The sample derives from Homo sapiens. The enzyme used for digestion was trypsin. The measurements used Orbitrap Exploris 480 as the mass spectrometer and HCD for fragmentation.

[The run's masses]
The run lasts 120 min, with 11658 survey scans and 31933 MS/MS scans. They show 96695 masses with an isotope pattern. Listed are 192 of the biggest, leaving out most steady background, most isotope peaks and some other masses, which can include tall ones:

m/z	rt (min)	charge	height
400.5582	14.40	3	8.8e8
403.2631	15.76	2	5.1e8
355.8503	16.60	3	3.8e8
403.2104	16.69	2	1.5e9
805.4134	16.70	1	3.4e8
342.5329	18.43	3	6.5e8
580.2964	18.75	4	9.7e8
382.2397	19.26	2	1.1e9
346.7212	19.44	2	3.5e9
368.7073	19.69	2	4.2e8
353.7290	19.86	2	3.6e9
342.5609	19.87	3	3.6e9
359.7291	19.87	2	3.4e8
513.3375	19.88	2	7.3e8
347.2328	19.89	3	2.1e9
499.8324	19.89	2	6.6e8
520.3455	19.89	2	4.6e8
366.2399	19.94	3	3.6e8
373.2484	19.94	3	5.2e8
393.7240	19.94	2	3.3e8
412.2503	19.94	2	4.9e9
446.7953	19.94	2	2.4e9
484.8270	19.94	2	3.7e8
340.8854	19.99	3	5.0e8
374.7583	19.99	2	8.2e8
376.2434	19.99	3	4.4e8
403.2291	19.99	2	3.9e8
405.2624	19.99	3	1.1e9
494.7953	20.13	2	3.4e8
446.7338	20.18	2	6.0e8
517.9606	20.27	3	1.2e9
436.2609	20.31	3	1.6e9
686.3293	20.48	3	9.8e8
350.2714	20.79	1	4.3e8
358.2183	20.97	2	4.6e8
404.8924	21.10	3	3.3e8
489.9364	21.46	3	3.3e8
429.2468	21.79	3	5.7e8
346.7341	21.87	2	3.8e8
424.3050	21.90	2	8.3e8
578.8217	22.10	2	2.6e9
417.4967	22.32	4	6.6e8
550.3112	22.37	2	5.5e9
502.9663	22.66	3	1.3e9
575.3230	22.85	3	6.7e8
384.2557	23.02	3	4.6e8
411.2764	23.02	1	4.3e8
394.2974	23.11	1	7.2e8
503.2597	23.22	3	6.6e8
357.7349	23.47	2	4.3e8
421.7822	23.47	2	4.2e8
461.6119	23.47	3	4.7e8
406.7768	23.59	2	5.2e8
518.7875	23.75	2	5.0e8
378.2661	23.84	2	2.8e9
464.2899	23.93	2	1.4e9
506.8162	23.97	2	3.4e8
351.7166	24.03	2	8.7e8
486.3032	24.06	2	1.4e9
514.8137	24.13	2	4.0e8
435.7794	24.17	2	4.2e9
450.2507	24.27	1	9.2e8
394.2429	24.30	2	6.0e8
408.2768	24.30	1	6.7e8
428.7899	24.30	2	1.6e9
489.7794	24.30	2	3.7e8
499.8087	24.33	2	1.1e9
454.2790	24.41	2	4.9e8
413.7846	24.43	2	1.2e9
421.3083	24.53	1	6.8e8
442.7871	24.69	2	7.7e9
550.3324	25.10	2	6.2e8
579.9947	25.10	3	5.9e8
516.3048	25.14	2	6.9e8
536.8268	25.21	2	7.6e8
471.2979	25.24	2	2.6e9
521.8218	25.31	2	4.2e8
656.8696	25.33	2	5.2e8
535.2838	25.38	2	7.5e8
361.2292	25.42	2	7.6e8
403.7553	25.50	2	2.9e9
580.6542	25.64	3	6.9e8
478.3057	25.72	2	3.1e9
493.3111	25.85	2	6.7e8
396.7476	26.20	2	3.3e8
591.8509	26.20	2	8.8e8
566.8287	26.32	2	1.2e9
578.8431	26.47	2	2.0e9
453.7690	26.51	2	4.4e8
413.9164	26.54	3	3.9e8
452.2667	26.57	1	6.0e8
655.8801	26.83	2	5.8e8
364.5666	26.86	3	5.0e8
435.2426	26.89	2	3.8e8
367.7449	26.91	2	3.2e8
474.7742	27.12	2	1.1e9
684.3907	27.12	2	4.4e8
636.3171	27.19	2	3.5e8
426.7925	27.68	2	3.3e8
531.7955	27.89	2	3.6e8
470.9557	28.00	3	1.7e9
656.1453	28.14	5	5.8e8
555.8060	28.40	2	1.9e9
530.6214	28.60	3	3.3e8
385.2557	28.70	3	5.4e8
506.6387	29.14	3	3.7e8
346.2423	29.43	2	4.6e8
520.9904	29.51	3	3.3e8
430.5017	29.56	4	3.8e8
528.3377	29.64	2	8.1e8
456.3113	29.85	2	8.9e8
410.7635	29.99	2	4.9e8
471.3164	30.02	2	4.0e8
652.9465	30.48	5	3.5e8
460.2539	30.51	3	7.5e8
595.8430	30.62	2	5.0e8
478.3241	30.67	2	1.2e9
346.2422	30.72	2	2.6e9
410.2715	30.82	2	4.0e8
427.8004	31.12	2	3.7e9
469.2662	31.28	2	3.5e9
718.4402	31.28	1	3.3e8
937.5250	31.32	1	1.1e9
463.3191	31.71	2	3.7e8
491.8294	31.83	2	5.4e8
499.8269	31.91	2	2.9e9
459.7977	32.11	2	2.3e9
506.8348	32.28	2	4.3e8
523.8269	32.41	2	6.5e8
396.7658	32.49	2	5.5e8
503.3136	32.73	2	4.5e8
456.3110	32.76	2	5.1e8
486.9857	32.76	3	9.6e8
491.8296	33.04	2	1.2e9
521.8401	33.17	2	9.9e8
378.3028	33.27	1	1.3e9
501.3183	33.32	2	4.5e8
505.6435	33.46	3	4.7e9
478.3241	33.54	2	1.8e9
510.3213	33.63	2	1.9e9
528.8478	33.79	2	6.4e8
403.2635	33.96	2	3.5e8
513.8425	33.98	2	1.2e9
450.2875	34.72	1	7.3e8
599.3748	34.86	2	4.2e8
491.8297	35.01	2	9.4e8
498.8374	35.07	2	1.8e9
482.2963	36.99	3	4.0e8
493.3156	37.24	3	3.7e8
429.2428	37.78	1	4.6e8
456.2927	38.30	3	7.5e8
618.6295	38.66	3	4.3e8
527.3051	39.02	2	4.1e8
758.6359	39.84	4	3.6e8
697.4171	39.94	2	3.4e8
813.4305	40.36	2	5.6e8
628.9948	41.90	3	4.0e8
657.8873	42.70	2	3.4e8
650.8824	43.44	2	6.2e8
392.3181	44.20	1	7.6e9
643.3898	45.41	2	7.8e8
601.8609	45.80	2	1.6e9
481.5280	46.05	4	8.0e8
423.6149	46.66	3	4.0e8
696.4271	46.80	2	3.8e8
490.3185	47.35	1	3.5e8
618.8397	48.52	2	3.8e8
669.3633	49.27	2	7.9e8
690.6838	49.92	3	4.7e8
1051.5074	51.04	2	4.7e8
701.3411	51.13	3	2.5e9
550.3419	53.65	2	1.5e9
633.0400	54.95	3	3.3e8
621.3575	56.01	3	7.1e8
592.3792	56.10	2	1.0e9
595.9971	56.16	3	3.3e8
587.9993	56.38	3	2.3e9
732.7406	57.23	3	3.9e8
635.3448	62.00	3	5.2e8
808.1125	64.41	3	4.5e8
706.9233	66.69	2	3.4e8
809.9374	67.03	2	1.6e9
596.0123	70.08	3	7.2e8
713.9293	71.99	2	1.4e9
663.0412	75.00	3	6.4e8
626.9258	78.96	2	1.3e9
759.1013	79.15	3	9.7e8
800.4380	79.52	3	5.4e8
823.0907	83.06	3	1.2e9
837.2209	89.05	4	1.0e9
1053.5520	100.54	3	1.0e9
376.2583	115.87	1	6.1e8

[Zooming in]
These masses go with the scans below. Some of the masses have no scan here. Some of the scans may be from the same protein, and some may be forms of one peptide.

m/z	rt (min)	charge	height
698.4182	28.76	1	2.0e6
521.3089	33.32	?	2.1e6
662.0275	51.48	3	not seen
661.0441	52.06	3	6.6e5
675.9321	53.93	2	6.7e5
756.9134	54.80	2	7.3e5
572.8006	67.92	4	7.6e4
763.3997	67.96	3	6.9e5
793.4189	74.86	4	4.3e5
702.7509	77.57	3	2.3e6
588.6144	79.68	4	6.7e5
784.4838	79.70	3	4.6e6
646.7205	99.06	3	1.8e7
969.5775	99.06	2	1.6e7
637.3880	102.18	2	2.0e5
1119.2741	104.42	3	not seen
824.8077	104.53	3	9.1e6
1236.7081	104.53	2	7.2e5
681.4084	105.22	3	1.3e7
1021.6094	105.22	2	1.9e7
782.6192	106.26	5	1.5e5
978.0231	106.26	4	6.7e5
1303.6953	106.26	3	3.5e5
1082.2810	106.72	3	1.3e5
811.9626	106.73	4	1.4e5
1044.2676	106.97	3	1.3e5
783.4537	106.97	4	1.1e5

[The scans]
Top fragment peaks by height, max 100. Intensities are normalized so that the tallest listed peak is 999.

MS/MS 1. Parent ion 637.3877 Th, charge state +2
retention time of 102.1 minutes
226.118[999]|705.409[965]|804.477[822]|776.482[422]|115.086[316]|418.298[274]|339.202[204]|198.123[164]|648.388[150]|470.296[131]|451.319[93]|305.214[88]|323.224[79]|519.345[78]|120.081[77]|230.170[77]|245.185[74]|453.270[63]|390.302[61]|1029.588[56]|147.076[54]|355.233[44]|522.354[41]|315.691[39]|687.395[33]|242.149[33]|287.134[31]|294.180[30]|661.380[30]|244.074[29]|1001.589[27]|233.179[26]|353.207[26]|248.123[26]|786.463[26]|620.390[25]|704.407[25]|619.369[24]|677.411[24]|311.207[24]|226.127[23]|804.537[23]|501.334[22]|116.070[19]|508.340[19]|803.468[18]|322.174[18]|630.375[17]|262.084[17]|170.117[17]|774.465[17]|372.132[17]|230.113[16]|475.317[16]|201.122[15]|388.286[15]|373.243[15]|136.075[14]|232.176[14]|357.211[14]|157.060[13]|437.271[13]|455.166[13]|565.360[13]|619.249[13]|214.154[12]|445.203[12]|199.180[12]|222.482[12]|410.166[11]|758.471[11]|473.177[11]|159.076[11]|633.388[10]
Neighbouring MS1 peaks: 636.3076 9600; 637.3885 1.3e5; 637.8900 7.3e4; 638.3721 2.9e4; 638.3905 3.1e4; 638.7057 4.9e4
What each peak is:
| m/z | ion |
|---|---|
| 198.123 | int PQ-CO |
| 214.154 | int QL-CO |
| 226.118 | int PQ |
| 242.149 | int QL |
| 245.185 | y2 |
| 305.214 | cleaved tag |
| 339.202 | int PQL |
| 355.233 | y3-H2O |
| 373.243 | y3 |
| 390.302 | a1 |
| 418.298 | b1 |
| 453.270 | y4-NH3 |
| 470.296 | y4 |
| 501.334 | b2-H2O |
| 519.345 | b2 |
| 620.390 | a3 |
| 630.375 | b3-H2O |
| 648.388 | b3 |
| 677.411 | a4 |
| 687.395 | b4-H2O |
| 705.409 | b4 |
| 776.482 | a5 |
| 786.463 | b5-H2O |
| 804.477 | b5 |
| 1001.589 | a7 |
| 1029.588 | b7 |
Sequence: [TMTpro]-ITEGVPQLL
Estimated probability: 99%
Source protein: Collagen alpha-3(VI) chain (COL6A3, P12111)

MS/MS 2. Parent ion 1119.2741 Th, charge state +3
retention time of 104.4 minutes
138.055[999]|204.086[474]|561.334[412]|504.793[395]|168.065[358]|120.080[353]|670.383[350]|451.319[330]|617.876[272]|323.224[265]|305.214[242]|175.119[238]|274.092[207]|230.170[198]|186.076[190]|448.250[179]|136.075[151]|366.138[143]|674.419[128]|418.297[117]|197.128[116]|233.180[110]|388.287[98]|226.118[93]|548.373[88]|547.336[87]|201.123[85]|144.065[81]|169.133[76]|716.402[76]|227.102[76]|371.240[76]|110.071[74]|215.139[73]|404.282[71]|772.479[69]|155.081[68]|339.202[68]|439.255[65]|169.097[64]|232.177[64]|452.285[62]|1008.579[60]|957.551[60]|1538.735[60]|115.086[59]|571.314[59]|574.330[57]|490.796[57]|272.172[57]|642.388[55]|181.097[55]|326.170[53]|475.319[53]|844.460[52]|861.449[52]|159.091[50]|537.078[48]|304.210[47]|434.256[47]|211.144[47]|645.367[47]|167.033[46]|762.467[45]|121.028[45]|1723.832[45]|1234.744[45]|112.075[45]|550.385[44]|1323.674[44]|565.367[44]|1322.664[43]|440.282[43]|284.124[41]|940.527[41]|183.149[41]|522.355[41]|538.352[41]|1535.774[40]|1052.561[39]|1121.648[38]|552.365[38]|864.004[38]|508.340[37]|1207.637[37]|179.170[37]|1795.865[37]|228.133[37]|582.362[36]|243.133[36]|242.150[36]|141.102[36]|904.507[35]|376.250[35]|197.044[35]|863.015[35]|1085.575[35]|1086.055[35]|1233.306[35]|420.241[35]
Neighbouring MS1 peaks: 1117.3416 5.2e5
What each peak is:
| m/z | ion |
|---|---|
| 110.071 | immonium H |
| 136.075 | immonium Y |
| 175.119 | y1 |
| 305.214 | cleaved tag |
| 339.202 | int PQL |
| 371.240 | y3-H2O |
| 434.256 | b1 |
| 448.250 | b5++ |
| 452.285 | int PQLL |
| 504.793 | b6++ |
| 561.334 | b7++ |
| 565.367 | int PQLLL |
| 571.314 | b2 |
| 574.330 | y5 |
| 617.876 | b8++ |
| 642.388 | a3 |
| 645.367 | y6 |
| 670.383 | b3 |
| 674.419 | b9++ |
| 716.402 | y7 |
| 772.479 | b11-H2O++ |
| 844.460 | y8 |
| 940.527 | y9-NH3 |
| 957.551 | y9 |
| 1008.579 | b6 |
| 1207.637 | y11 |
| 1234.744 | b8 |
| 1322.664 | y12 |
| 1323.674 | y12 M+1 |
| 1538.735 | y14 |
| 1723.832 | y16 |
Sequence: [TMTpro]-EHVPQLLLLLTAGQSEDSYLQAANALTR
Estimated probability: 99%
Source protein: Collagen alpha-3(VI) chain (COL6A3, P12111)

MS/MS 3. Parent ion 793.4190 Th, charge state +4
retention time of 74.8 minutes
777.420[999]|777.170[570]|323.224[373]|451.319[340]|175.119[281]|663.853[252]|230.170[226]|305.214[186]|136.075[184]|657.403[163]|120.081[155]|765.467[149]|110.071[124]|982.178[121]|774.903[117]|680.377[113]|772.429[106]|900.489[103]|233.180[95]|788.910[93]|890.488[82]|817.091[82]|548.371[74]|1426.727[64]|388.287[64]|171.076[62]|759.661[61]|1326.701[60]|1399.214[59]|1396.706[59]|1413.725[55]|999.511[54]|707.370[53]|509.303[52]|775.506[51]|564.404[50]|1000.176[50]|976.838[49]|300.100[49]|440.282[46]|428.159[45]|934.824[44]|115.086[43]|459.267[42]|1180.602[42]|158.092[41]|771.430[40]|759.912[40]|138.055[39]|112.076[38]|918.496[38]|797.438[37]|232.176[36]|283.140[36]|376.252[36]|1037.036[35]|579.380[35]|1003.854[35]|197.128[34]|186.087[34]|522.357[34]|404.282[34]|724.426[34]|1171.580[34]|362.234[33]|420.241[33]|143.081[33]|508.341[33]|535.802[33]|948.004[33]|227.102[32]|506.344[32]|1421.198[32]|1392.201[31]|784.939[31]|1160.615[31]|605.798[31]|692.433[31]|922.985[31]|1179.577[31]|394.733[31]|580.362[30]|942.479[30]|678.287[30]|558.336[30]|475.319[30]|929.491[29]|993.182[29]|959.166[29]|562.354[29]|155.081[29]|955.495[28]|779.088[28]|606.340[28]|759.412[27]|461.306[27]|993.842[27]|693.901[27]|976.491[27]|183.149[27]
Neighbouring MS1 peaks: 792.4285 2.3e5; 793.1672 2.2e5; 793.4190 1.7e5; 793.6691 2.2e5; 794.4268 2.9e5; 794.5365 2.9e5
What each peak is:
| m/z | ion |
|---|---|
| 120.081 | immonium F |
| 136.075 | immonium Y |
| 158.092 | y1-NH3 |
| 175.119 | y1 |
| 305.214 | cleaved tag |
| 394.733 | b4++ |
| 459.267 | y4 |
| 558.336 | y5 |
| 606.340 | b7++ |
| 657.403 | y6 |
| 663.853 | b8++ |
| 707.370 | b9++ |
| 771.430 | b4-NH3 |
| 772.429 | y7 |
| 777.170 | parent-CH4SO++++ |
| 777.420 | parent-CH4SO++++ M+1 |
| 797.438 | y11++ |
| 900.489 | y8 |
| 918.496 | b5-NH3 |
| 942.479 | b18+++ |
| 1326.701 | b8 |
| 1396.706 | b9-NH3 |
| 1413.725 | b9 |
Sequence: [TMTpro]-TRPEFYLN[Deamidated]SYM[Oxidation]NK[TMTpro]QDVVNAVR selected as M+1
Estimated probability: 90%
Source protein: Collagen alpha-3(VI) chain (COL6A3, P12111)

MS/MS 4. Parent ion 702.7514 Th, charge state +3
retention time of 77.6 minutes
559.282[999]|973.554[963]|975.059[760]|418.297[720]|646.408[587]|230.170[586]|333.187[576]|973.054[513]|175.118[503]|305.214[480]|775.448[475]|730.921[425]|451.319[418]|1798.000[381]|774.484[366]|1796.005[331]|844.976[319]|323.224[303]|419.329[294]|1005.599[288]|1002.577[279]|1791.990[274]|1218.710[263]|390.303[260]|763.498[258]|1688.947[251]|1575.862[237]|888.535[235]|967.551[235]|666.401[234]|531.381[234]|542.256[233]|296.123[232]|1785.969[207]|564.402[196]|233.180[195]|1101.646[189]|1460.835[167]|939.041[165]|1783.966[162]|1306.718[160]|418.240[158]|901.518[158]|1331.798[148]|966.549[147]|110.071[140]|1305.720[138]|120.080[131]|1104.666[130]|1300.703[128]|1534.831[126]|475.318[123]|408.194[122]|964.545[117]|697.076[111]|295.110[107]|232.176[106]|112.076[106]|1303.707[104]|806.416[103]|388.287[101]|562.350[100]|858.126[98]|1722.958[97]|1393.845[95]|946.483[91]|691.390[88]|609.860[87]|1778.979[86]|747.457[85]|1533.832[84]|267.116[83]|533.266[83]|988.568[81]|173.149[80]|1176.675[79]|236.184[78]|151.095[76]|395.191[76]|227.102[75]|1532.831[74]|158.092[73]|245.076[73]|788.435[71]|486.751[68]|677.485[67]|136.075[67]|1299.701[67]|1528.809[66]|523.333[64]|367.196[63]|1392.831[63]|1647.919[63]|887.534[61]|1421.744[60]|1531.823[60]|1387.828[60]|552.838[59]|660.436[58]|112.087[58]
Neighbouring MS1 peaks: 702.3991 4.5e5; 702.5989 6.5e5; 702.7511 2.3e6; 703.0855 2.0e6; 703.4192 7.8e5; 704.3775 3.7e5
What each peak is:
| m/z | ion |
|---|---|
| 112.087 | immonium R-NH3 |
| 158.092 | y1-NH3 |
| 175.118 | y1 |
| 305.214 | cleaved tag |
| 333.187 | y3 |
| 390.303 | a1 |
| 418.297 | b1 |
| 531.381 | b2 |
| 552.838 | y7++ |
| 609.860 | y8++ |
| 646.408 | b3 |
| 666.401 | y9++ |
| 697.076 | parent-NH3+++ |
| 730.921 | y10++ |
| 747.457 | a4 |
| 775.448 | b4 |
| 788.435 | y11++ |
| 844.976 | y12++ |
| 887.534 | b10++ |
| 888.535 | b5 |
| 988.568 | y6-NH3 |
| 1002.577 | b6 |
| 1005.599 | y6 |
| 1101.646 | b7 |
| 1104.666 | y7 |
| 1218.710 | y8 |
| 1331.798 | y9 |
| 1460.835 | y10 |
| 1575.862 | y11 |
| 1688.947 | y12 |
Sequence: [TMTpro]-IIDELNVK[TMTpro]PE[Methyl]GTR
Estimated probability: 60%
Source protein: Collagen alpha-3(VI) chain (COL6A3, P12111), if the peptide is right

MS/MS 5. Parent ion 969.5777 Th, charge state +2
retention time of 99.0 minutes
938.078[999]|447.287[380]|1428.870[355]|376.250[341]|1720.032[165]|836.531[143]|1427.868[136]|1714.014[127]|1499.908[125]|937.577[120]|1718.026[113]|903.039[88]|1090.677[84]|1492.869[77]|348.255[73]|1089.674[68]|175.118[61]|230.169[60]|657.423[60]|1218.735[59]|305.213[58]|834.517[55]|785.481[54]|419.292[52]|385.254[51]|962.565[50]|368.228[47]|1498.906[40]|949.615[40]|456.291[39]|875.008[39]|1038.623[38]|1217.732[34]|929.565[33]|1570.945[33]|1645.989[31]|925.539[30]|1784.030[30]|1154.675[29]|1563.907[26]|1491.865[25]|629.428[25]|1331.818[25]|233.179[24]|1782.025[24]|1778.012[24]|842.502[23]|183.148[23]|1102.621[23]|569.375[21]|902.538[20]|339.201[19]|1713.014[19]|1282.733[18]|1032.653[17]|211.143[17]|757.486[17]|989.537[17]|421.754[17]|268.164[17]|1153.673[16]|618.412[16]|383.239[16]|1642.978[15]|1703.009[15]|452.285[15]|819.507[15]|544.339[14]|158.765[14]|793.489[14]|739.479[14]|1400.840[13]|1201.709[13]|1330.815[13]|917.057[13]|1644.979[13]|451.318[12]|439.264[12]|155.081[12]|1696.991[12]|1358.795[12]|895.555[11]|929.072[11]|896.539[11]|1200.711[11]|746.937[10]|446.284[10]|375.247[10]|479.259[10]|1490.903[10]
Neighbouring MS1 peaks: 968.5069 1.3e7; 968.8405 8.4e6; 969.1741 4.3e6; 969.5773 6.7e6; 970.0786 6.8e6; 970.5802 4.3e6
What each peak is:
| m/z | ion |
|---|---|
| 175.118 | y1 |
| 268.164 | int LPG |
| 305.213 | cleaved tag |
| 339.201 | int PLQ |
| 348.255 | a1 |
| 368.228 | y3-NH3 |
| 376.250 | b1 |
| 385.254 | y3 |
| 419.292 | a2 |
| 439.264 | y4-NH3 |
| 447.287 | b2 |
| 452.285 | int PGLLA |
| 456.291 | y4 |
| 544.339 | b3 |
| 569.375 | y5 |
| 629.428 | a4 |
| 657.423 | b4 |
| 739.479 | y7 |
| 757.486 | a5 |
| 785.481 | b5 |
| 819.507 | y8-NH3 |
| 836.531 | y8 |
| 842.502 | b6 |
| 925.539 | b7-CH4SO |
| 937.577 | parent-CH4SO++ |
| 949.615 | y9 |
| 989.537 | b7 |
| 1032.653 | y10-CH4SO |
| 1038.623 | b8-CH4SO |
| 1089.674 | y11-CH4SO |
| 1090.677 | y11-CH4SO M+1 |
| 1102.621 | b8 |
| 1153.673 | y11 |
| 1217.732 | y12-CH4SO |
| 1330.815 | y13-CH4SO |
| 1427.868 | y14-CH4SO |
| 1491.865 | y14 |
| 1498.906 | y15-CH4SO |
Sequence: [TMTpro]-AAPLQGM[Oxidation]LPGLLAPLR
Estimated probability: 99%
Source protein: Collagen alpha-3(VI) chain (COL6A3, P12111)

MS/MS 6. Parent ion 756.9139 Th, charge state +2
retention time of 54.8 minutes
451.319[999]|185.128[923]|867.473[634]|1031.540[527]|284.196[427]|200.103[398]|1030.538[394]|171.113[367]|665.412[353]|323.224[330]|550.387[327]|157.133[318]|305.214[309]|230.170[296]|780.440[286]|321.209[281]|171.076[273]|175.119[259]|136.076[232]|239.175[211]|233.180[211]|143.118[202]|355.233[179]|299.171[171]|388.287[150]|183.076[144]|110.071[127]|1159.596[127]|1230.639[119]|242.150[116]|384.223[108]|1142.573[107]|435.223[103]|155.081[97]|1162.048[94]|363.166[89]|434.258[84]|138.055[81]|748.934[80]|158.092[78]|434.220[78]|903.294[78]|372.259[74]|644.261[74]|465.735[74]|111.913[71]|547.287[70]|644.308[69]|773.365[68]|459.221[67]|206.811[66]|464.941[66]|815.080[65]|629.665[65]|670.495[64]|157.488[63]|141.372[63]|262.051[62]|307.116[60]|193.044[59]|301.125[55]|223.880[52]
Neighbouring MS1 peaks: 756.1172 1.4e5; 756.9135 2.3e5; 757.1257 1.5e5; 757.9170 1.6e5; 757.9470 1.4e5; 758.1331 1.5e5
What each peak is:
| m/z | ion |
|---|---|
| 136.076 | immonium Y |
| 143.118 | int AV-CO |
| 157.133 | a2 |
| 171.113 | int AV |
| 185.128 | b2 |
| 200.103 | int AQ |
| 242.150 | int AVA |
| 284.196 | b3 |
| 299.171 | int VAQ |
| 305.214 | cleaved tag |
| 355.233 | b4 |
| 363.166 | int AQY |
| 451.319 | y1 |
| 550.387 | y2 |
| 665.412 | y3 |
| 780.440 | y4 |
| 867.473 | y5 |
| 1030.538 | y6 |
Sequence: IAVAQYSDDVK[TMTpro]
Estimated probability: 99%
Source protein: Collagen alpha-3(VI) chain (COL6A3, P12111)

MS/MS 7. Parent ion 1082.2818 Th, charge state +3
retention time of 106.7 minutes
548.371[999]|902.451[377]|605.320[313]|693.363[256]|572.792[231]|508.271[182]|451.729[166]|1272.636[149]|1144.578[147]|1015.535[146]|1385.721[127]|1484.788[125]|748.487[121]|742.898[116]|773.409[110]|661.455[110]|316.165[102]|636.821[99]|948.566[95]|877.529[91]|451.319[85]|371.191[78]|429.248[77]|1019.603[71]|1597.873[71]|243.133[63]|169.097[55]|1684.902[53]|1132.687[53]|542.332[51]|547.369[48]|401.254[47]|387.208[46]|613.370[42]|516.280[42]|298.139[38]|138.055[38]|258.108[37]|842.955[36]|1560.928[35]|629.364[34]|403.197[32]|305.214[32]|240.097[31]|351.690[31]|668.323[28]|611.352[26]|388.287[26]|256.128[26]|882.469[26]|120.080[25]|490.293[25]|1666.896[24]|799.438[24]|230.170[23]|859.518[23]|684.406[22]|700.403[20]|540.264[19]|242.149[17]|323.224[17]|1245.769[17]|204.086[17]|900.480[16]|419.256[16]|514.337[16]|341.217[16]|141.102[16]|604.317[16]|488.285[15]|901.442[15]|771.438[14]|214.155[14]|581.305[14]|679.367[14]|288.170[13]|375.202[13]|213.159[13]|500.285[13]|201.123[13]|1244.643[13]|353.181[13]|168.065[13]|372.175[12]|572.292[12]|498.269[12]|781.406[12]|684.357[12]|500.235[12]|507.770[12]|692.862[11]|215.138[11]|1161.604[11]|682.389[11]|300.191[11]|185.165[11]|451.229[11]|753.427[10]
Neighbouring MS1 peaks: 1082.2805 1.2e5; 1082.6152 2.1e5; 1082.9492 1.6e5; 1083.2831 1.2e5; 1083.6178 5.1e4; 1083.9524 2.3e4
What each peak is:
| m/z | ion |
|---|---|
| 120.080 | immonium F |
| 141.102 | int PA-CO |
| 169.097 | int PA |
| 185.165 | int IV-CO |
| 201.123 | int LS |
| 213.159 | int IV |
| 214.155 | int QI-CO |
| 215.138 | int EL-CO |
| 240.097 | int EQ-H2O |
| 242.149 | int QI |
| 243.133 | int EL |
| 256.128 | int SPA |
| 258.108 | int EQ |
| 298.139 | int PAE |
| 300.191 | int VLS |
| 305.214 | cleaved tag |
| 316.165 | int PAF |
| 341.217 | int QIV |
| 353.181 | int LEQ-H2O |
| 371.191 | int LEQ |
| 372.175 | int ELE |
| 403.197 | int SPAF |
| 419.256 | b1 |
| 429.248 | int PAFI |
| 451.319 | y1 |
| 490.293 | b2 |
| 500.235 | int ELEQ |
| 540.264 | int PAELE |
| 542.332 | int PAFIL |
| 548.371 | y2 |
| 605.320 | b3 |
| 613.370 | int PAFILA |
| 661.455 | y3 |
| 668.323 | int PAELEQ |
| 684.357 | b4-H2O |
| 748.487 | y4 |
| 773.409 | b5 |
| 859.518 | y5-H2O |
| 877.529 | y5 |
| 902.451 | b6 |
| 948.566 | y6 |
| 1015.535 | b7 |
| 1019.603 | y7 |
| 1132.687 | y8 |
| 1144.578 | b8 |
| 1244.643 | a9 |
| 1245.769 | y9 |
| 1272.636 | b9 |
| 1385.721 | b10 |
| 1484.788 | b11 |
| 1560.928 | y12 |
| 1597.873 | b12 |
| 1666.896 | b13-H2O |
| 1684.902 | b13 |
Sequence: [TMTpro]-NADPAELEQIVLSPAFILAAESLPK[TMTpro]
Estimated probability: 99%
Source protein: Collagen alpha-3(VI) chain (COL6A3, P12111)

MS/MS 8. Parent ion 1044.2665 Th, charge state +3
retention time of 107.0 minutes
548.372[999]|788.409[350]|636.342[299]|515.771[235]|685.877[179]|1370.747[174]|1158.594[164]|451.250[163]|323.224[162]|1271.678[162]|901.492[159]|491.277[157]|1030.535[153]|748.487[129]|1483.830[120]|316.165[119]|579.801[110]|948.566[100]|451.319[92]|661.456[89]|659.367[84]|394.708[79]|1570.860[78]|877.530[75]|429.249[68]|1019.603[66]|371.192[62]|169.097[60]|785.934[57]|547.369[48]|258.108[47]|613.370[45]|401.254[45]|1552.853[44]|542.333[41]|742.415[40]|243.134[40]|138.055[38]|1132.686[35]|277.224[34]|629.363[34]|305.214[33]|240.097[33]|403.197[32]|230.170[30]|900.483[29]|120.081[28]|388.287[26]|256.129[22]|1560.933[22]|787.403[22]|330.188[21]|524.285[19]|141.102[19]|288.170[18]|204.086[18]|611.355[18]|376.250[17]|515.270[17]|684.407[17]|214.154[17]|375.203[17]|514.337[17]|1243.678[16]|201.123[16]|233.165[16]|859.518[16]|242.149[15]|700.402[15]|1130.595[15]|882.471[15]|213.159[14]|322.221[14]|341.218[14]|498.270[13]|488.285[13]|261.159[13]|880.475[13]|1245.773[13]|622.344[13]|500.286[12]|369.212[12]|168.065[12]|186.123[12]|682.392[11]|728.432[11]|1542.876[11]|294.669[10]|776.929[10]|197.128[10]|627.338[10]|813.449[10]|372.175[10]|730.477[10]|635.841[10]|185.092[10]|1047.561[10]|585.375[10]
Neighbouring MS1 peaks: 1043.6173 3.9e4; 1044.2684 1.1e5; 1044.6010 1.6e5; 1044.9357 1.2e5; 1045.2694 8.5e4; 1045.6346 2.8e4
Against scan 7, the neutral mass is about 114.05 Da lighter. Recurring here: that scan's y3, y4, y5, y6, y7, y8, y9 and y12. Shifted by that mass: that scan's b2 to 376.250 (b1 here), b3 to 491.277 (b2 here), b5 to 659.367 (b4 here), b6 to 788.409 (b5 here), b7 to 901.492 (b6 here).
What each peak is:
| m/z | ion |
|---|---|
| 120.081 | immonium F |
| 141.102 | int PA-CO |
| 169.097 | int PA |
| 185.092 | int SP |
| 201.123 | int LS |
| 213.159 | int IV |
| 214.154 | int QI-CO |
| 233.165 | int FI-CO |
| 240.097 | int EQ-H2O |
| 242.149 | int QI |
| 243.134 | int EL |
| 256.129 | int SPA |
| 258.108 | int EQ |
| 261.159 | int FI |
| 305.214 | cleaved tag |
| 316.165 | int PAF |
| 341.218 | int QIV |
| 369.212 | int LSPA |
| 371.192 | int LEQ |
| 372.175 | int ELE |
| 376.250 | b1 |
| 403.197 | int SPAF |
| 429.249 | int PAFI |
| 451.319 | y1 |
| 491.277 | b2 |
| 542.333 | int PAFIL |
| 548.372 | y2 |
| 613.370 | int PAFILA |
| 659.367 | b4 |
| 661.456 | y3 |
| 730.477 | y4-H2O |
| 748.487 | y4 |
| 788.409 | b5 |
| 859.518 | y5-H2O |
| 877.530 | y5 |
| 901.492 | b6 |
| 948.566 | y6 |
| 1019.603 | y7 |
| 1030.535 | b7 |
| 1130.595 | a8 |
| 1132.686 | y8 |
| 1158.594 | b8 |
| 1243.678 | a9 |
| 1245.773 | y9 |
| 1271.678 | b9 |
| 1370.747 | b10 |
| 1483.830 | b11 |
| 1542.876 | a12 |
| 1552.853 | b12-H2O |
| 1560.933 | y12 |
| 1570.860 | b12 |
Sequence: [TMTpro]-ADPAELEQIVLSPAFILAAESLPK[TMTpro]
Estimated probability: 99%
Source protein: Collagen alpha-3(VI) chain (COL6A3, P12111)

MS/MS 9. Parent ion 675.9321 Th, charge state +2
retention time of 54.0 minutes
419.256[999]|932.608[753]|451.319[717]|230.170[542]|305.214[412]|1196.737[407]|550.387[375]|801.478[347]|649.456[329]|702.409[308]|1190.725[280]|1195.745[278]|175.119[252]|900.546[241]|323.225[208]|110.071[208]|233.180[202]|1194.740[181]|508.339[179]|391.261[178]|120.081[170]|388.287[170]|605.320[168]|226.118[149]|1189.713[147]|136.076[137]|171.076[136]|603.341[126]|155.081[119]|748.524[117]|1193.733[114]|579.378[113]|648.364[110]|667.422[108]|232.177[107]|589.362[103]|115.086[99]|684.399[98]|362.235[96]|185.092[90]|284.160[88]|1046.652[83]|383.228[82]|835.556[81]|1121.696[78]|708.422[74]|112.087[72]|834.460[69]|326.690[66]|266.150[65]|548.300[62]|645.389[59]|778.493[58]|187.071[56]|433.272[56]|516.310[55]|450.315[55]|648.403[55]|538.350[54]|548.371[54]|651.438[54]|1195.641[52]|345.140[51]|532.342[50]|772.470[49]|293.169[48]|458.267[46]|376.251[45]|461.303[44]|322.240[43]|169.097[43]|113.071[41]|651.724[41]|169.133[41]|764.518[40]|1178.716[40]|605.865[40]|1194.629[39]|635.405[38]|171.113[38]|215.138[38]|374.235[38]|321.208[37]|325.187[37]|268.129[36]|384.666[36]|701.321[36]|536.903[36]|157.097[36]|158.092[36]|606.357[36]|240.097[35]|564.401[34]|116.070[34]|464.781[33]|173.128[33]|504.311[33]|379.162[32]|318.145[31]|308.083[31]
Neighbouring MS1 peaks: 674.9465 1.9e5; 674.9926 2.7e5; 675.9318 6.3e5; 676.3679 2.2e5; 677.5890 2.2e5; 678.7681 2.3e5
What each peak is:
| m/z | ion |
|---|---|
| 266.150 | int PSV-H2O |
| 284.160 | int PSV |
| 305.214 | cleaved tag |
| 383.228 | int PSVV |
| 391.261 | a1 |
| 419.256 | b1 |
| 451.319 | y1 |
| 516.310 | b2 |
| 550.387 | y2 |
| 603.341 | b3 |
| 649.456 | y3 |
| 667.422 | parent-NH3++ |
| 684.399 | b4-H2O |
| 702.409 | b4 |
| 748.524 | y4 |
| 801.478 | b5 |
| 835.556 | y5 |
| 900.546 | b6 |
| 932.608 | y6 |
Sequence: [TMTpro]-NPSVVVK[TMTpro]
Estimated probability: 99%
Source protein: Collagen alpha-3(VI) chain (COL6A3, P12111)

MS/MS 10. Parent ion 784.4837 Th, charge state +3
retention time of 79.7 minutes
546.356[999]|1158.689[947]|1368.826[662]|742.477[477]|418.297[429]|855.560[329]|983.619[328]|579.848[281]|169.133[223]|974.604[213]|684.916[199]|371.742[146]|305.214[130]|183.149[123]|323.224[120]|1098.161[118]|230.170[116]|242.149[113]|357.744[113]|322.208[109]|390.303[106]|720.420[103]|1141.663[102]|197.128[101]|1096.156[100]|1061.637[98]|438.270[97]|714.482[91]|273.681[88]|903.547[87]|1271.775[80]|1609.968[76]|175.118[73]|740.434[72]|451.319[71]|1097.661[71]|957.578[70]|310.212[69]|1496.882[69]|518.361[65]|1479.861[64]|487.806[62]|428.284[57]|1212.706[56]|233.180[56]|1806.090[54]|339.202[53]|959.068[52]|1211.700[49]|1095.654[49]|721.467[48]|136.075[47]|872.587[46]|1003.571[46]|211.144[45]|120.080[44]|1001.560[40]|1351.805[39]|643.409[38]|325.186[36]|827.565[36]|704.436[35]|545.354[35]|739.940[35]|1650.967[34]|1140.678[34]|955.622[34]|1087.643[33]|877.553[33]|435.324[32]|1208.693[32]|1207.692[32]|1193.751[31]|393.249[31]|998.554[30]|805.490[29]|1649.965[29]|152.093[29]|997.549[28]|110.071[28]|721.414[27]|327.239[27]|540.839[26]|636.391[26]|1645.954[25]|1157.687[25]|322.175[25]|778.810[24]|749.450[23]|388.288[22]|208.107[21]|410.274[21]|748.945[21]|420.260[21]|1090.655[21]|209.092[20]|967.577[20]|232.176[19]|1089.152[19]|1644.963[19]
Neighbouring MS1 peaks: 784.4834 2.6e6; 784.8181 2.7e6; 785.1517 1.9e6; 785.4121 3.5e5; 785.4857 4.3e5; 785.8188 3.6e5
What each peak is:
| m/z | ion |
|---|---|
| 169.133 | int PV-CO |
| 175.118 | y1 |
| 183.149 | int PL-CO |
| 197.128 | int PV |
| 211.144 | int PL |
| 242.149 | int LQ |
| 305.214 | cleaved tag |
| 310.212 | int PVL |
| 325.186 | int QPV |
| 339.202 | int LQP |
| 390.303 | a1 |
| 418.297 | b1 |
| 438.270 | int QPVL |
| 487.806 | y7++ |
| 518.361 | a2 |
| 546.356 | b2 |
| 579.848 | y9++ |
| 636.391 | y10++ |
| 643.409 | b3 |
| 684.916 | y11++ |
| 704.436 | y4-NH3 |
| 714.482 | a4 |
| 721.467 | y4 |
| 739.940 | y12-H2O++ |
| 740.434 | y12-NH3++ |
| 742.477 | b4 |
| 748.945 | y12++ |
| 749.450 | y12++ M+1 |
| 778.810 | parent-NH3+++ |
| 805.490 | y13++ |
| 827.565 | a5 |
| 855.560 | b5 |
| 877.553 | y6 |
| 903.547 | y15++ |
| 955.622 | a6 |
| 957.578 | y7-NH3 |
| 959.068 | y16-NH3++ |
| 967.577 | y16++ |
| 974.604 | y7 |
| 983.619 | b6 |
| 1061.637 | y8 |
| 1140.678 | y9-H2O |
| 1141.663 | y9-NH3 |
| 1158.689 | y9 |
| 1193.751 | b8 |
| 1271.775 | y10 |
| 1351.805 | y11-NH3 |
| 1368.826 | y11 |
| 1479.861 | y12-NH3 |
| 1496.882 | y12 |
| 1609.968 | y13 |
| 1806.090 | y15 |
Sequence: [TMTpro]-LQPVLQPLPSPGVGGK[TMTpro]R
Estimated probability: 99%
Source protein: Collagen alpha-3(VI) chain (COL6A3, P12111)

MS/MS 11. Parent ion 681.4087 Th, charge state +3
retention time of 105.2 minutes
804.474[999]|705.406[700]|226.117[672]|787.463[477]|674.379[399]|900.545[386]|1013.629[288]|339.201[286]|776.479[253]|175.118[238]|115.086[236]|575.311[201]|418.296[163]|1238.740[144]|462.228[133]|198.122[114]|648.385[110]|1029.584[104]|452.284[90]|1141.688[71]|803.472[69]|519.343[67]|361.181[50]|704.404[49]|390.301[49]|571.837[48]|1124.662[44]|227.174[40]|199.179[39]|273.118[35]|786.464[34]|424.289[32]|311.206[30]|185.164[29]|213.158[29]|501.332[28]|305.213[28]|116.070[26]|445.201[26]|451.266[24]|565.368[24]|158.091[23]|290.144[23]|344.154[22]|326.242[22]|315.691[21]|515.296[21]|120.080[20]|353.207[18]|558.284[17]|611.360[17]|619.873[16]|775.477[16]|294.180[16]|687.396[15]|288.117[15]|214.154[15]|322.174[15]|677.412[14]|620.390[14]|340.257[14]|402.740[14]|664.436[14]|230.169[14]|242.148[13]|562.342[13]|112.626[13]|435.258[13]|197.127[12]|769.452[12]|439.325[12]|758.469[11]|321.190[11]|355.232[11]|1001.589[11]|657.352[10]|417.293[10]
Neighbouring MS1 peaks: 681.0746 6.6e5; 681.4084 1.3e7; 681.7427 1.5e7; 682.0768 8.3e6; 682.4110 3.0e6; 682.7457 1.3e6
Relative to scan 1, the neutral mass is about 768.44 Da heavier. The peaks in common include scan 1's b1, b2, b3, b4, b5 and b7. Moved by the same mass: scan 1's y2 to 1013.629 (y9 here), y3 to 1141.688 (y10 here), y4 to 1238.740 (y11 here).
What each peak is:
| m/z | ion |
|---|---|
| 158.091 | y1-NH3 |
| 175.118 | y1 |
| 185.164 | int IV-CO |
| 197.127 | int VP |
| 198.122 | int PQ-CO |
| 199.179 | int LL-CO |
| 213.158 | int IV |
| 214.154 | int QL-CO |
| 226.117 | int PQ |
| 227.174 | int LL |
| 242.148 | int QL |
| 273.118 | y2-NH3 |
| 288.117 | int TEG |
| 290.144 | y2 |
| 305.213 | cleaved tag |
| 326.242 | int LIV |
| 339.201 | int PQL |
| 340.257 | int LLI |
| 344.154 | y3-NH3 |
| 355.232 | int QLL |
| 361.181 | y3 |
| 390.301 | a1 |
| 418.296 | b1 |
| 439.325 | int LLIV |
| 445.201 | y4-NH3 |
| 452.284 | int PQLL |
| 462.228 | y4 |
| 501.332 | b2-H2O |
| 519.343 | b2 |
| 558.284 | y5-NH3 |
| 562.342 | y10-H2O++ |
| 565.368 | int PQLLI |
| 575.311 | y5 |
| 611.360 | y11-NH3++ |
| 619.873 | y11++ |
| 620.390 | a3 |
| 648.385 | b3 |
| 657.352 | y6-NH3 |
| 664.436 | int PQLLIV |
| 674.379 | y6 |
| 677.412 | a4 |
| 687.396 | b4-H2O |
| 705.406 | b4 |
| 769.452 | y7-H2O |
| 776.479 | a5 |
| 786.464 | b5-H2O |
| 787.463 | y7 |
| 804.474 | b5 |
| 900.545 | y8 |
| 1001.589 | a7 |
| 1013.629 | y9 |
| 1029.584 | b7 |
| 1124.662 | b8-H2O |
| 1141.688 | y10 |
| 1238.740 | y11 |
Sequence: [TMTpro]-ITEGVPQLLIVLTADR
Estimated probability: 99%
Source protein: Collagen alpha-3(VI) chain (COL6A3, P12111)

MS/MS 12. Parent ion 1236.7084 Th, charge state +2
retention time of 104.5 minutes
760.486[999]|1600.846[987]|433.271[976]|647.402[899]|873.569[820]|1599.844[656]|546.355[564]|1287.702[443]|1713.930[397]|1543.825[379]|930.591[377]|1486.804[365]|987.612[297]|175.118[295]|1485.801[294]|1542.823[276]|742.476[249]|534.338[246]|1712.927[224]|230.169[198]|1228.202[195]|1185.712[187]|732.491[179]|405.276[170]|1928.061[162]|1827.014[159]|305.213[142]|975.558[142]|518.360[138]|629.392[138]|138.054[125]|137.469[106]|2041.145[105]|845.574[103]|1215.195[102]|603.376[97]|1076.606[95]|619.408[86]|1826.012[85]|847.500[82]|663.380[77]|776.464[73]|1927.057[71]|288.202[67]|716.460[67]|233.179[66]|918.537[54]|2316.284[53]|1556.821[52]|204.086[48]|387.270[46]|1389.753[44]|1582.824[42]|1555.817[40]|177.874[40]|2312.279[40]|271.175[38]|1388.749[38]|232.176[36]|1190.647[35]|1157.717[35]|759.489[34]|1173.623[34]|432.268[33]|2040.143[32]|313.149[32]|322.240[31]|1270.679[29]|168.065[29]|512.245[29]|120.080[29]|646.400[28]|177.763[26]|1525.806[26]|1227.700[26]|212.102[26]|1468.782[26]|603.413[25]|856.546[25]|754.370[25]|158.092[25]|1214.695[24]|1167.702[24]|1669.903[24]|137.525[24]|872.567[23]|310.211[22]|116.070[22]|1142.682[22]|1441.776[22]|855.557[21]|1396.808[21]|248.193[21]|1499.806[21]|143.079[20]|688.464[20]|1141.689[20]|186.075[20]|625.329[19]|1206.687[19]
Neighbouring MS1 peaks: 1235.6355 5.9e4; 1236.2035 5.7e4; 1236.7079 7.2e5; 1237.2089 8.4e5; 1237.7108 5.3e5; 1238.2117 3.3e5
What each peak is:
| m/z | ion |
|---|---|
| 120.080 | immonium F |
| 143.079 | int AA |
| 158.092 | y1-NH3 |
| 175.118 | y1 |
| 212.102 | int PN |
| 271.175 | y2-NH3 |
| 288.202 | y2 |
| 305.213 | cleaved tag |
| 313.149 | int TPN |
| 387.270 | y3 |
| 405.276 | a1 |
| 433.271 | b1 |
| 512.245 | int PNTGAA |
| 518.360 | a2 |
| 534.338 | y4 |
| 546.355 | b2 |
| 619.408 | a3 |
| 629.392 | b3-H2O |
| 647.402 | b3 |
| 663.380 | y5 |
| 732.491 | a4 |
| 742.476 | b4-H2O |
| 760.486 | b4 |
| 776.464 | y6 |
| 845.574 | a5 |
| 847.500 | y7 |
| 855.557 | b5-H2O |
| 856.546 | b5-NH3 |
| 873.569 | b5 |
| 918.537 | y8 |
| 930.591 | b6 |
| 975.558 | y9 |
| 987.612 | b7 |
| 1076.606 | y10 |
| 1157.717 | a9 |
| 1167.702 | b9-H2O |
| 1173.623 | y11-NH3 |
| 1185.712 | b9 |
| 1190.647 | y11 |
| 1227.700 | parent-H2O++ |
| 1228.202 | parent-NH3++ |
| 1270.679 | y12-NH3 |
| 1287.702 | y12 |
| 1388.749 | y13 |
| 1389.753 | y13 M+1 |
| 1396.808 | b11 |
| 1468.782 | y14-NH3 |
| 1485.801 | y14 |
| 1486.804 | y14 M+1 |
| 1525.806 | y15-NH3 |
| 1542.823 | y15 |
| 1543.825 | y15 M+1 |
| 1582.824 | y16-NH3 |
| 1599.844 | y16 |
| 1600.846 | y16 M+1 |
| 1712.927 | y17 |
| 1713.930 | y17 M+1 |
| 1826.012 | y18 |
| 1827.014 | y18 M+1 |
| 1927.057 | y19 |
| 1928.061 | y19 M+1 |
| 2040.143 | y20 |
Sequence: [TMTpro]-QLTLLGGPTPNTGAALEFVLR
Estimated probability: 99%
Source protein: Collagen alpha-3(VI) chain (COL6A3, P12111)

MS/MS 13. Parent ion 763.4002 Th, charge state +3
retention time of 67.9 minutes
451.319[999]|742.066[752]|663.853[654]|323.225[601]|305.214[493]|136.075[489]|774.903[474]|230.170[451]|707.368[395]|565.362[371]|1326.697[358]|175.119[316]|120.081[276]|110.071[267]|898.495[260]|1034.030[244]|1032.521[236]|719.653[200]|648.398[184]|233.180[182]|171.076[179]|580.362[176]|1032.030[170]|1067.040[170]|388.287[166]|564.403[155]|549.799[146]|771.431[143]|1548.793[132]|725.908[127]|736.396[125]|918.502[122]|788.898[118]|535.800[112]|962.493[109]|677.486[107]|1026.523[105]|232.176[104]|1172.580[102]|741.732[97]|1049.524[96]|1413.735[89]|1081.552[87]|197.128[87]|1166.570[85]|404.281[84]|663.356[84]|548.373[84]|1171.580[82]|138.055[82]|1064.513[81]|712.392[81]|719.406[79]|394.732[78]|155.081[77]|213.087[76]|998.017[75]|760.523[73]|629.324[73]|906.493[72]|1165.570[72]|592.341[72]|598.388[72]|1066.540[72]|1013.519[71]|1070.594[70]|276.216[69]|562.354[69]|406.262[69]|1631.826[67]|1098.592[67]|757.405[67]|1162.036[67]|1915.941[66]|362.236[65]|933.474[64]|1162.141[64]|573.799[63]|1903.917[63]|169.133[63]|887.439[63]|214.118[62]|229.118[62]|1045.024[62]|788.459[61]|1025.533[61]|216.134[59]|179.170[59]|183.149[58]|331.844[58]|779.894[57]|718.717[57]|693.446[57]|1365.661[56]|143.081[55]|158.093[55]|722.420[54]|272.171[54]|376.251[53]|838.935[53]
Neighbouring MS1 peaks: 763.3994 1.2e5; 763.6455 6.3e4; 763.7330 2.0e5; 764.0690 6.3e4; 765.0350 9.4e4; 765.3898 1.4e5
What each peak is:
| m/z | ion |
|---|---|
| 120.081 | immonium F |
| 136.075 | immonium Y |
| 305.214 | cleaved tag |
| 394.732 | b4++ |
| 406.262 | b1 |
| 451.319 | y1 |
| 549.799 | b6++ |
| 565.362 | y2 |
| 648.398 | y3-CH4SO |
| 663.853 | b8++ |
| 707.368 | b9++ |
| 712.392 | y3 |
| 742.066 | parent-CH4SO+++ |
| 757.405 | parent-H2O+++ |
| 771.431 | b4-NH3 |
| 779.894 | b10-H2O++ |
| 788.459 | b4 |
| 788.898 | b10++ |
| 898.495 | y5-CH4SO |
| 918.502 | b5-NH3 |
| 962.493 | y5 |
| 1013.519 | y6-CH4SO |
| 1070.594 | a6 |
| 1081.552 | b6-NH3 |
| 1098.592 | b6 |
| 1172.580 | y7-H2O |
| 1326.697 | b8 |
| 1413.735 | b9 |
Sequence: [TMTpro]-TRPEFYLN[Deamidated]SYM[Oxidation]NK[TMTpro]
Estimated probability: 98%
Source protein: Collagen alpha-3(VI) chain (COL6A3, P12111)

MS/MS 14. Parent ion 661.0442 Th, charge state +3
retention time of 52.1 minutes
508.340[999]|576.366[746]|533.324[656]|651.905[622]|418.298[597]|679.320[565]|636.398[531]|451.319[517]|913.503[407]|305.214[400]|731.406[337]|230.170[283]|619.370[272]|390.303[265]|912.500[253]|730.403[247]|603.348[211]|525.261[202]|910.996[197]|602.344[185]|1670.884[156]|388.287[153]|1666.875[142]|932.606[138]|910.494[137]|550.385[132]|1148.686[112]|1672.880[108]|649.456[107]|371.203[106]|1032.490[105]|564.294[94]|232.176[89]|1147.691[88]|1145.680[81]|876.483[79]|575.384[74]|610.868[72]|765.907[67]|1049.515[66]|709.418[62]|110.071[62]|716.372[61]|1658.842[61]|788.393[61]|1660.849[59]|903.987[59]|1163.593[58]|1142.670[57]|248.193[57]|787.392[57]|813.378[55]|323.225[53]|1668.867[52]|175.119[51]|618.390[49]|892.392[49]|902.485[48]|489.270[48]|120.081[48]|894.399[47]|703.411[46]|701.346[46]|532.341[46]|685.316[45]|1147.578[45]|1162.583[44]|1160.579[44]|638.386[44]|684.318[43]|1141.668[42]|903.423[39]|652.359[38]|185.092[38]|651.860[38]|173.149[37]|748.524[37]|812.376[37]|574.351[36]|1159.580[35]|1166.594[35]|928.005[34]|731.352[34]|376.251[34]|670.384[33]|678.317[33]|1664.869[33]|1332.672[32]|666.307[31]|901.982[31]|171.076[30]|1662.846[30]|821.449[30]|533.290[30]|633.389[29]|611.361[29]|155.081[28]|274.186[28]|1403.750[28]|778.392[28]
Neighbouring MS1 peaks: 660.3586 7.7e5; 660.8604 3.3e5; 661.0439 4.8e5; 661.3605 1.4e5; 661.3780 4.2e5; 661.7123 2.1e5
Compared with scan 9, this peptide measures about 630.26 Da heavier. The peaks in common include scan 9's y1, y2, y3, y4 and y6. Moved by the same mass: that scan's b1 to 1049.515 (b7 here), b4 to 1332.672 (b10 here).
What each peak is:
| m/z | ion |
|---|---|
| 305.214 | cleaved tag |
| 371.203 | int DVR |
| 451.319 | y1 |
| 525.261 | b7++ |
| 550.385 | y2 |
| 564.294 | b3 |
| 649.456 | y3 |
| 651.905 | y9++ |
| 679.320 | b4 |
| 709.418 | y10++ |
| 716.372 | b11++ |
| 748.524 | y4 |
| 765.907 | b12++ |
| 778.392 | b5 |
| 932.606 | y6 |
| 1032.490 | b7-NH3 |
| 1049.515 | b7 |
| 1332.672 | b10 |
Sequence: [TMTpro]-SGDDVRN[Deamidated]PSVVVK[TMTpro]
Estimated probability: 99%
Source protein: Collagen alpha-3(VI) chain (COL6A3, P12111)

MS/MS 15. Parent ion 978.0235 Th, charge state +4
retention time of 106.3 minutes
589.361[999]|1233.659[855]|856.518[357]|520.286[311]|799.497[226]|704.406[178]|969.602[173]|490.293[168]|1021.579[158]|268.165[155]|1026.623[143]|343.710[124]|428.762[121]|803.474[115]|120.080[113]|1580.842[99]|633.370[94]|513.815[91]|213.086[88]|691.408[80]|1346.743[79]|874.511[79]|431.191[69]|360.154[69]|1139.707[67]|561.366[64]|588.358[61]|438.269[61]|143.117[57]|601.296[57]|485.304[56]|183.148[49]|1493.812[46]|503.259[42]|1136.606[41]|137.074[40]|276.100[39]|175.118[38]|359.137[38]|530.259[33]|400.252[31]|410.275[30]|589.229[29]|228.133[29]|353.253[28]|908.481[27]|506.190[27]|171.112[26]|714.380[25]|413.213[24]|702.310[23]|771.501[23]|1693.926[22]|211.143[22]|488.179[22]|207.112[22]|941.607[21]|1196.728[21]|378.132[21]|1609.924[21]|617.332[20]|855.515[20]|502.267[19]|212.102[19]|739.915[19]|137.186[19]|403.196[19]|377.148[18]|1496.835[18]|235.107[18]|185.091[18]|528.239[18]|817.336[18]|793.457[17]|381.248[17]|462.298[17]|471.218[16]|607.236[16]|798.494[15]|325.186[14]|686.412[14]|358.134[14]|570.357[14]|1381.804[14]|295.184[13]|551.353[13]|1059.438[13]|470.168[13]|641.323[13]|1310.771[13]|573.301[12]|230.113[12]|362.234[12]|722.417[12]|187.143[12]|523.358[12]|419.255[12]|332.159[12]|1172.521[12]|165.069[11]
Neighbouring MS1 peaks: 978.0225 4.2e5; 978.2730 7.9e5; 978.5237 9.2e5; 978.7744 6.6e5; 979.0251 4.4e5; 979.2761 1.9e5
What each peak is:
| m/z | ion |
|---|---|
| 120.080 | immonium F |
| 143.117 | int AV-CO |
| 171.112 | int AV |
| 175.118 | y1 |
| 183.148 | int PI-CO |
| 185.091 | int PD-CO |
| 207.112 | int SF-CO |
| 211.143 | int PI |
| 212.102 | int QT-H2O |
| 213.086 | int PD |
| 228.133 | int GAV |
| 230.113 | int QT |
| 235.107 | int SF |
| 268.165 | int AVP |
| 276.100 | int M[Oxidation]Q |
| 325.186 | int GAVP |
| 358.134 | int GNAD |
| 359.137 | int M[Oxidation]QT-H2O |
| 360.154 | int PDF |
| 362.234 | b1 |
| 377.148 | int M[Oxidation]QT |
| 378.132 | int TEM[Oxidation] |
| 381.248 | int AVPI |
| 419.255 | b2 |
| 431.191 | int PDFA |
| 438.269 | int PIGIG |
| 462.298 | a3 |
| 490.293 | b3 |
| 503.259 | y4-NH3 |
| 506.190 | int TEM[Oxidation]Q |
| 520.286 | y4 |
| 530.259 | int PDFAV |
| 551.353 | int PIGIGI |
| 561.366 | a4 |
| 589.361 | b4 |
| 601.296 | int PDFAVA |
| 617.332 | y11++ |
| 633.370 | y5 |
| 686.412 | b5 |
| 704.406 | y6 |
| 771.501 | a6 |
| 799.497 | b6 |
| 803.474 | y7 |
| 856.518 | b7 |
| 874.511 | y8 |
| 941.607 | a8 |
| 969.602 | b8 |
| 1021.579 | y9 |
| 1026.623 | b9 |
| 1136.606 | y10 |
| 1139.707 | b10 |
| 1196.728 | b11 |
| 1233.659 | y11 |
| 1310.771 | b12 |
| 1346.743 | y12 |
| 1381.804 | b13 |
| 1493.812 | y13 |
| 1496.835 | b14 |
| 1580.842 | y14 |
| 1609.924 | b15 |
| 1693.926 | y15 |
Sequence: [TMTpro]-GGAVPIGIGIGNADITEM[Oxidation]QTISFIPDFAVAIPTFR
Estimated probability: 99%
Source protein: Collagen alpha-3(VI) chain (COL6A3, P12111)

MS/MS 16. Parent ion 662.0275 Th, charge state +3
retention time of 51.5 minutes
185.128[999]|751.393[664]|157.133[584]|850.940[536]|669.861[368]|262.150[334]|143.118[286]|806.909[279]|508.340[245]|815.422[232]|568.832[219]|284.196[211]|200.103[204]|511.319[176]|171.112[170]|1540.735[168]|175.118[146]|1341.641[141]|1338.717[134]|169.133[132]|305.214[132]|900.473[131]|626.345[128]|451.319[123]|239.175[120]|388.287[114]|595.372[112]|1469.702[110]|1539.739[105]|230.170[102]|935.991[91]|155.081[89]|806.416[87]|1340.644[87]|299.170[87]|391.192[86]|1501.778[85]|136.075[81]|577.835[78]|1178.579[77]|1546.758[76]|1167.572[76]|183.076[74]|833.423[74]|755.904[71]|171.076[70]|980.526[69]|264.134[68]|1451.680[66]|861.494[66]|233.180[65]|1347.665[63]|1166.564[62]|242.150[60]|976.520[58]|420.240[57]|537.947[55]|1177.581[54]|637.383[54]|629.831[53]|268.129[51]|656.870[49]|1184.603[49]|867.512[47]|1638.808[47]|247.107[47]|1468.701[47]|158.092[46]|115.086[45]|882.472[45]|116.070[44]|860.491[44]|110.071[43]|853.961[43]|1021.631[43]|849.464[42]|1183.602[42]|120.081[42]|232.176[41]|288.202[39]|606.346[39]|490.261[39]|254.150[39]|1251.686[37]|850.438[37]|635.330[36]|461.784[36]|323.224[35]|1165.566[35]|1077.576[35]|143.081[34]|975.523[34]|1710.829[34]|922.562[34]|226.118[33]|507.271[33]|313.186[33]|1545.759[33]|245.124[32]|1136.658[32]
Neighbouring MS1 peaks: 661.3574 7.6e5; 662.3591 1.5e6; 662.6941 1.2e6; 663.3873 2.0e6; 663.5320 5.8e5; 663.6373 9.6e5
Against scan 6, this peptide measures about 471.25 Da heavier. Recurring here: that scan's b2 and b3. Moved by the same mass: that scan's y1 to 922.562 (y5 here), y2 to 1021.631 (y6 here), y3 to 1136.658 (y7 here), y4 to 1251.686 (y8 here), y5 to 1338.717 (y9 here).
What each peak is:
| m/z | ion |
|---|---|
| 136.075 | immonium Y |
| 143.118 | int AV-CO |
| 157.133 | a2 |
| 158.092 | y1-NH3 |
| 171.112 | int AV |
| 175.118 | y1 |
| 185.128 | b2 |
| 200.103 | int AQ |
| 242.150 | int AVA |
| 245.124 | y2-NH3 |
| 262.150 | y2 |
| 284.196 | b3 |
| 299.170 | int VAQ |
| 305.214 | cleaved tag |
| 391.192 | y3 |
| 461.784 | y5++ |
| 490.261 | y4 |
| 511.319 | y6++ |
| 568.832 | y7++ |
| 626.345 | y8++ |
| 669.861 | y9++ |
| 751.393 | y10++ |
| 806.416 | y11-H2O++ |
| 806.909 | y11-NH3++ |
| 815.422 | y11++ |
| 850.940 | y12++ |
| 900.473 | y13++ |
| 922.562 | y5 |
| 935.991 | y14++ |
| 1021.631 | y6 |
| 1136.658 | y7 |
| 1251.686 | y8 |
| 1338.717 | y9 |
| 1501.778 | y10 |
Sequence: IAVAQYSDDVK[TMTpro]VESR
Estimated probability: 99%
Source protein: Collagen alpha-3(VI) chain (COL6A3, P12111)

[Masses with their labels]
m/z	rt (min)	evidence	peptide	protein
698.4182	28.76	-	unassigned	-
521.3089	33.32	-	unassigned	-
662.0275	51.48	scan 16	IAVAQYSDDVK[TMTpro]VESR	COL6A3
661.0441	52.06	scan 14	[TMTpro]-SGDDVRN[Deamidated]PSVVVK[TMTpro]	COL6A3
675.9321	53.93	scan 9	[TMTpro]-NPSVVVK[TMTpro]	COL6A3
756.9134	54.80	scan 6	IAVAQYSDDVK[TMTpro]	COL6A3
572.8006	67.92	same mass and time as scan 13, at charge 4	[TMTpro]-TRPEFYLN[Deamidated]SYM[Oxidation]NK[TMTpro]	COL6A3
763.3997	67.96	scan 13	[TMTpro]-TRPEFYLN[Deamidated]SYM[Oxidation]NK[TMTpro]	COL6A3
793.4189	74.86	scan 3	[TMTpro]-TRPEFYLN[Deamidated]SYM[Oxidation]NK[TMTpro]QDVVNAVR selected as M+1	COL6A3
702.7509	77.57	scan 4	[TMTpro]-IIDELNVK[TMTpro]PE[Methyl]GTR (uncertain)	COL6A3, if the peptide is right
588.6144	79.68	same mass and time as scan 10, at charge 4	[TMTpro]-LQPVLQPLPSPGVGGK[TMTpro]R	COL6A3
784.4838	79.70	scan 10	[TMTpro]-LQPVLQPLPSPGVGGK[TMTpro]R	COL6A3
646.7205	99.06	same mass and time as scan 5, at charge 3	[TMTpro]-AAPLQGM[Oxidation]LPGLLAPLR	COL6A3
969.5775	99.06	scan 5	[TMTpro]-AAPLQGM[Oxidation]LPGLLAPLR	COL6A3
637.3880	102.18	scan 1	[TMTpro]-ITEGVPQLL	COL6A3
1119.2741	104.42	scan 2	[TMTpro]-EHVPQLLLLLTAGQSEDSYLQAANALTR	COL6A3
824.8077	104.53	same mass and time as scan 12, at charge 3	[TMTpro]-QLTLLGGPTPNTGAALEFVLR	COL6A3
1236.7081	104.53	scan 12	[TMTpro]-QLTLLGGPTPNTGAALEFVLR	COL6A3
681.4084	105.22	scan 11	[TMTpro]-ITEGVPQLLIVLTADR	COL6A3
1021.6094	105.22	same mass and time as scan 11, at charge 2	[TMTpro]-ITEGVPQLLIVLTADR	COL6A3
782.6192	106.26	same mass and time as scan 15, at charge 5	[TMTpro]-GGAVPIGIGIGNADITEM[Oxidation]QTISFIPDFAVAIPTFR	COL6A3
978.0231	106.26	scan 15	[TMTpro]-GGAVPIGIGIGNADITEM[Oxidation]QTISFIPDFAVAIPTFR	COL6A3
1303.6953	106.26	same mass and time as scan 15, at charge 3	[TMTpro]-GGAVPIGIGIGNADITEM[Oxidation]QTISFIPDFAVAIPTFR	COL6A3
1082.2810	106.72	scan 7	[TMTpro]-NADPAELEQIVLSPAFILAAESLPK[TMTpro]	COL6A3
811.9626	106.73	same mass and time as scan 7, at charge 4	[TMTpro]-NADPAELEQIVLSPAFILAAESLPK[TMTpro]	COL6A3
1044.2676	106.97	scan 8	[TMTpro]-ADPAELEQIVLSPAFILAAESLPK[TMTpro]	COL6A3
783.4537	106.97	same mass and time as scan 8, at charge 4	[TMTpro]-ADPAELEQIVLSPAFILAAESLPK[TMTpro]	COL6A3

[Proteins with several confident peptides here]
- Scans 1, 2, 3, 5, 6, 7, 8, 9, 10, 11, 12, 13, 14, 15 and 16: 15 peptides of Collagen alpha-3(VI) chain (COL6A3, P12111). These scans cover residues 610-625, 741-768, 875-889, 977-1001, 1076-1117, 1128-1156, 1158-1192 and 1216-1232 of its 3177 residues. Scan 4 may belong here too.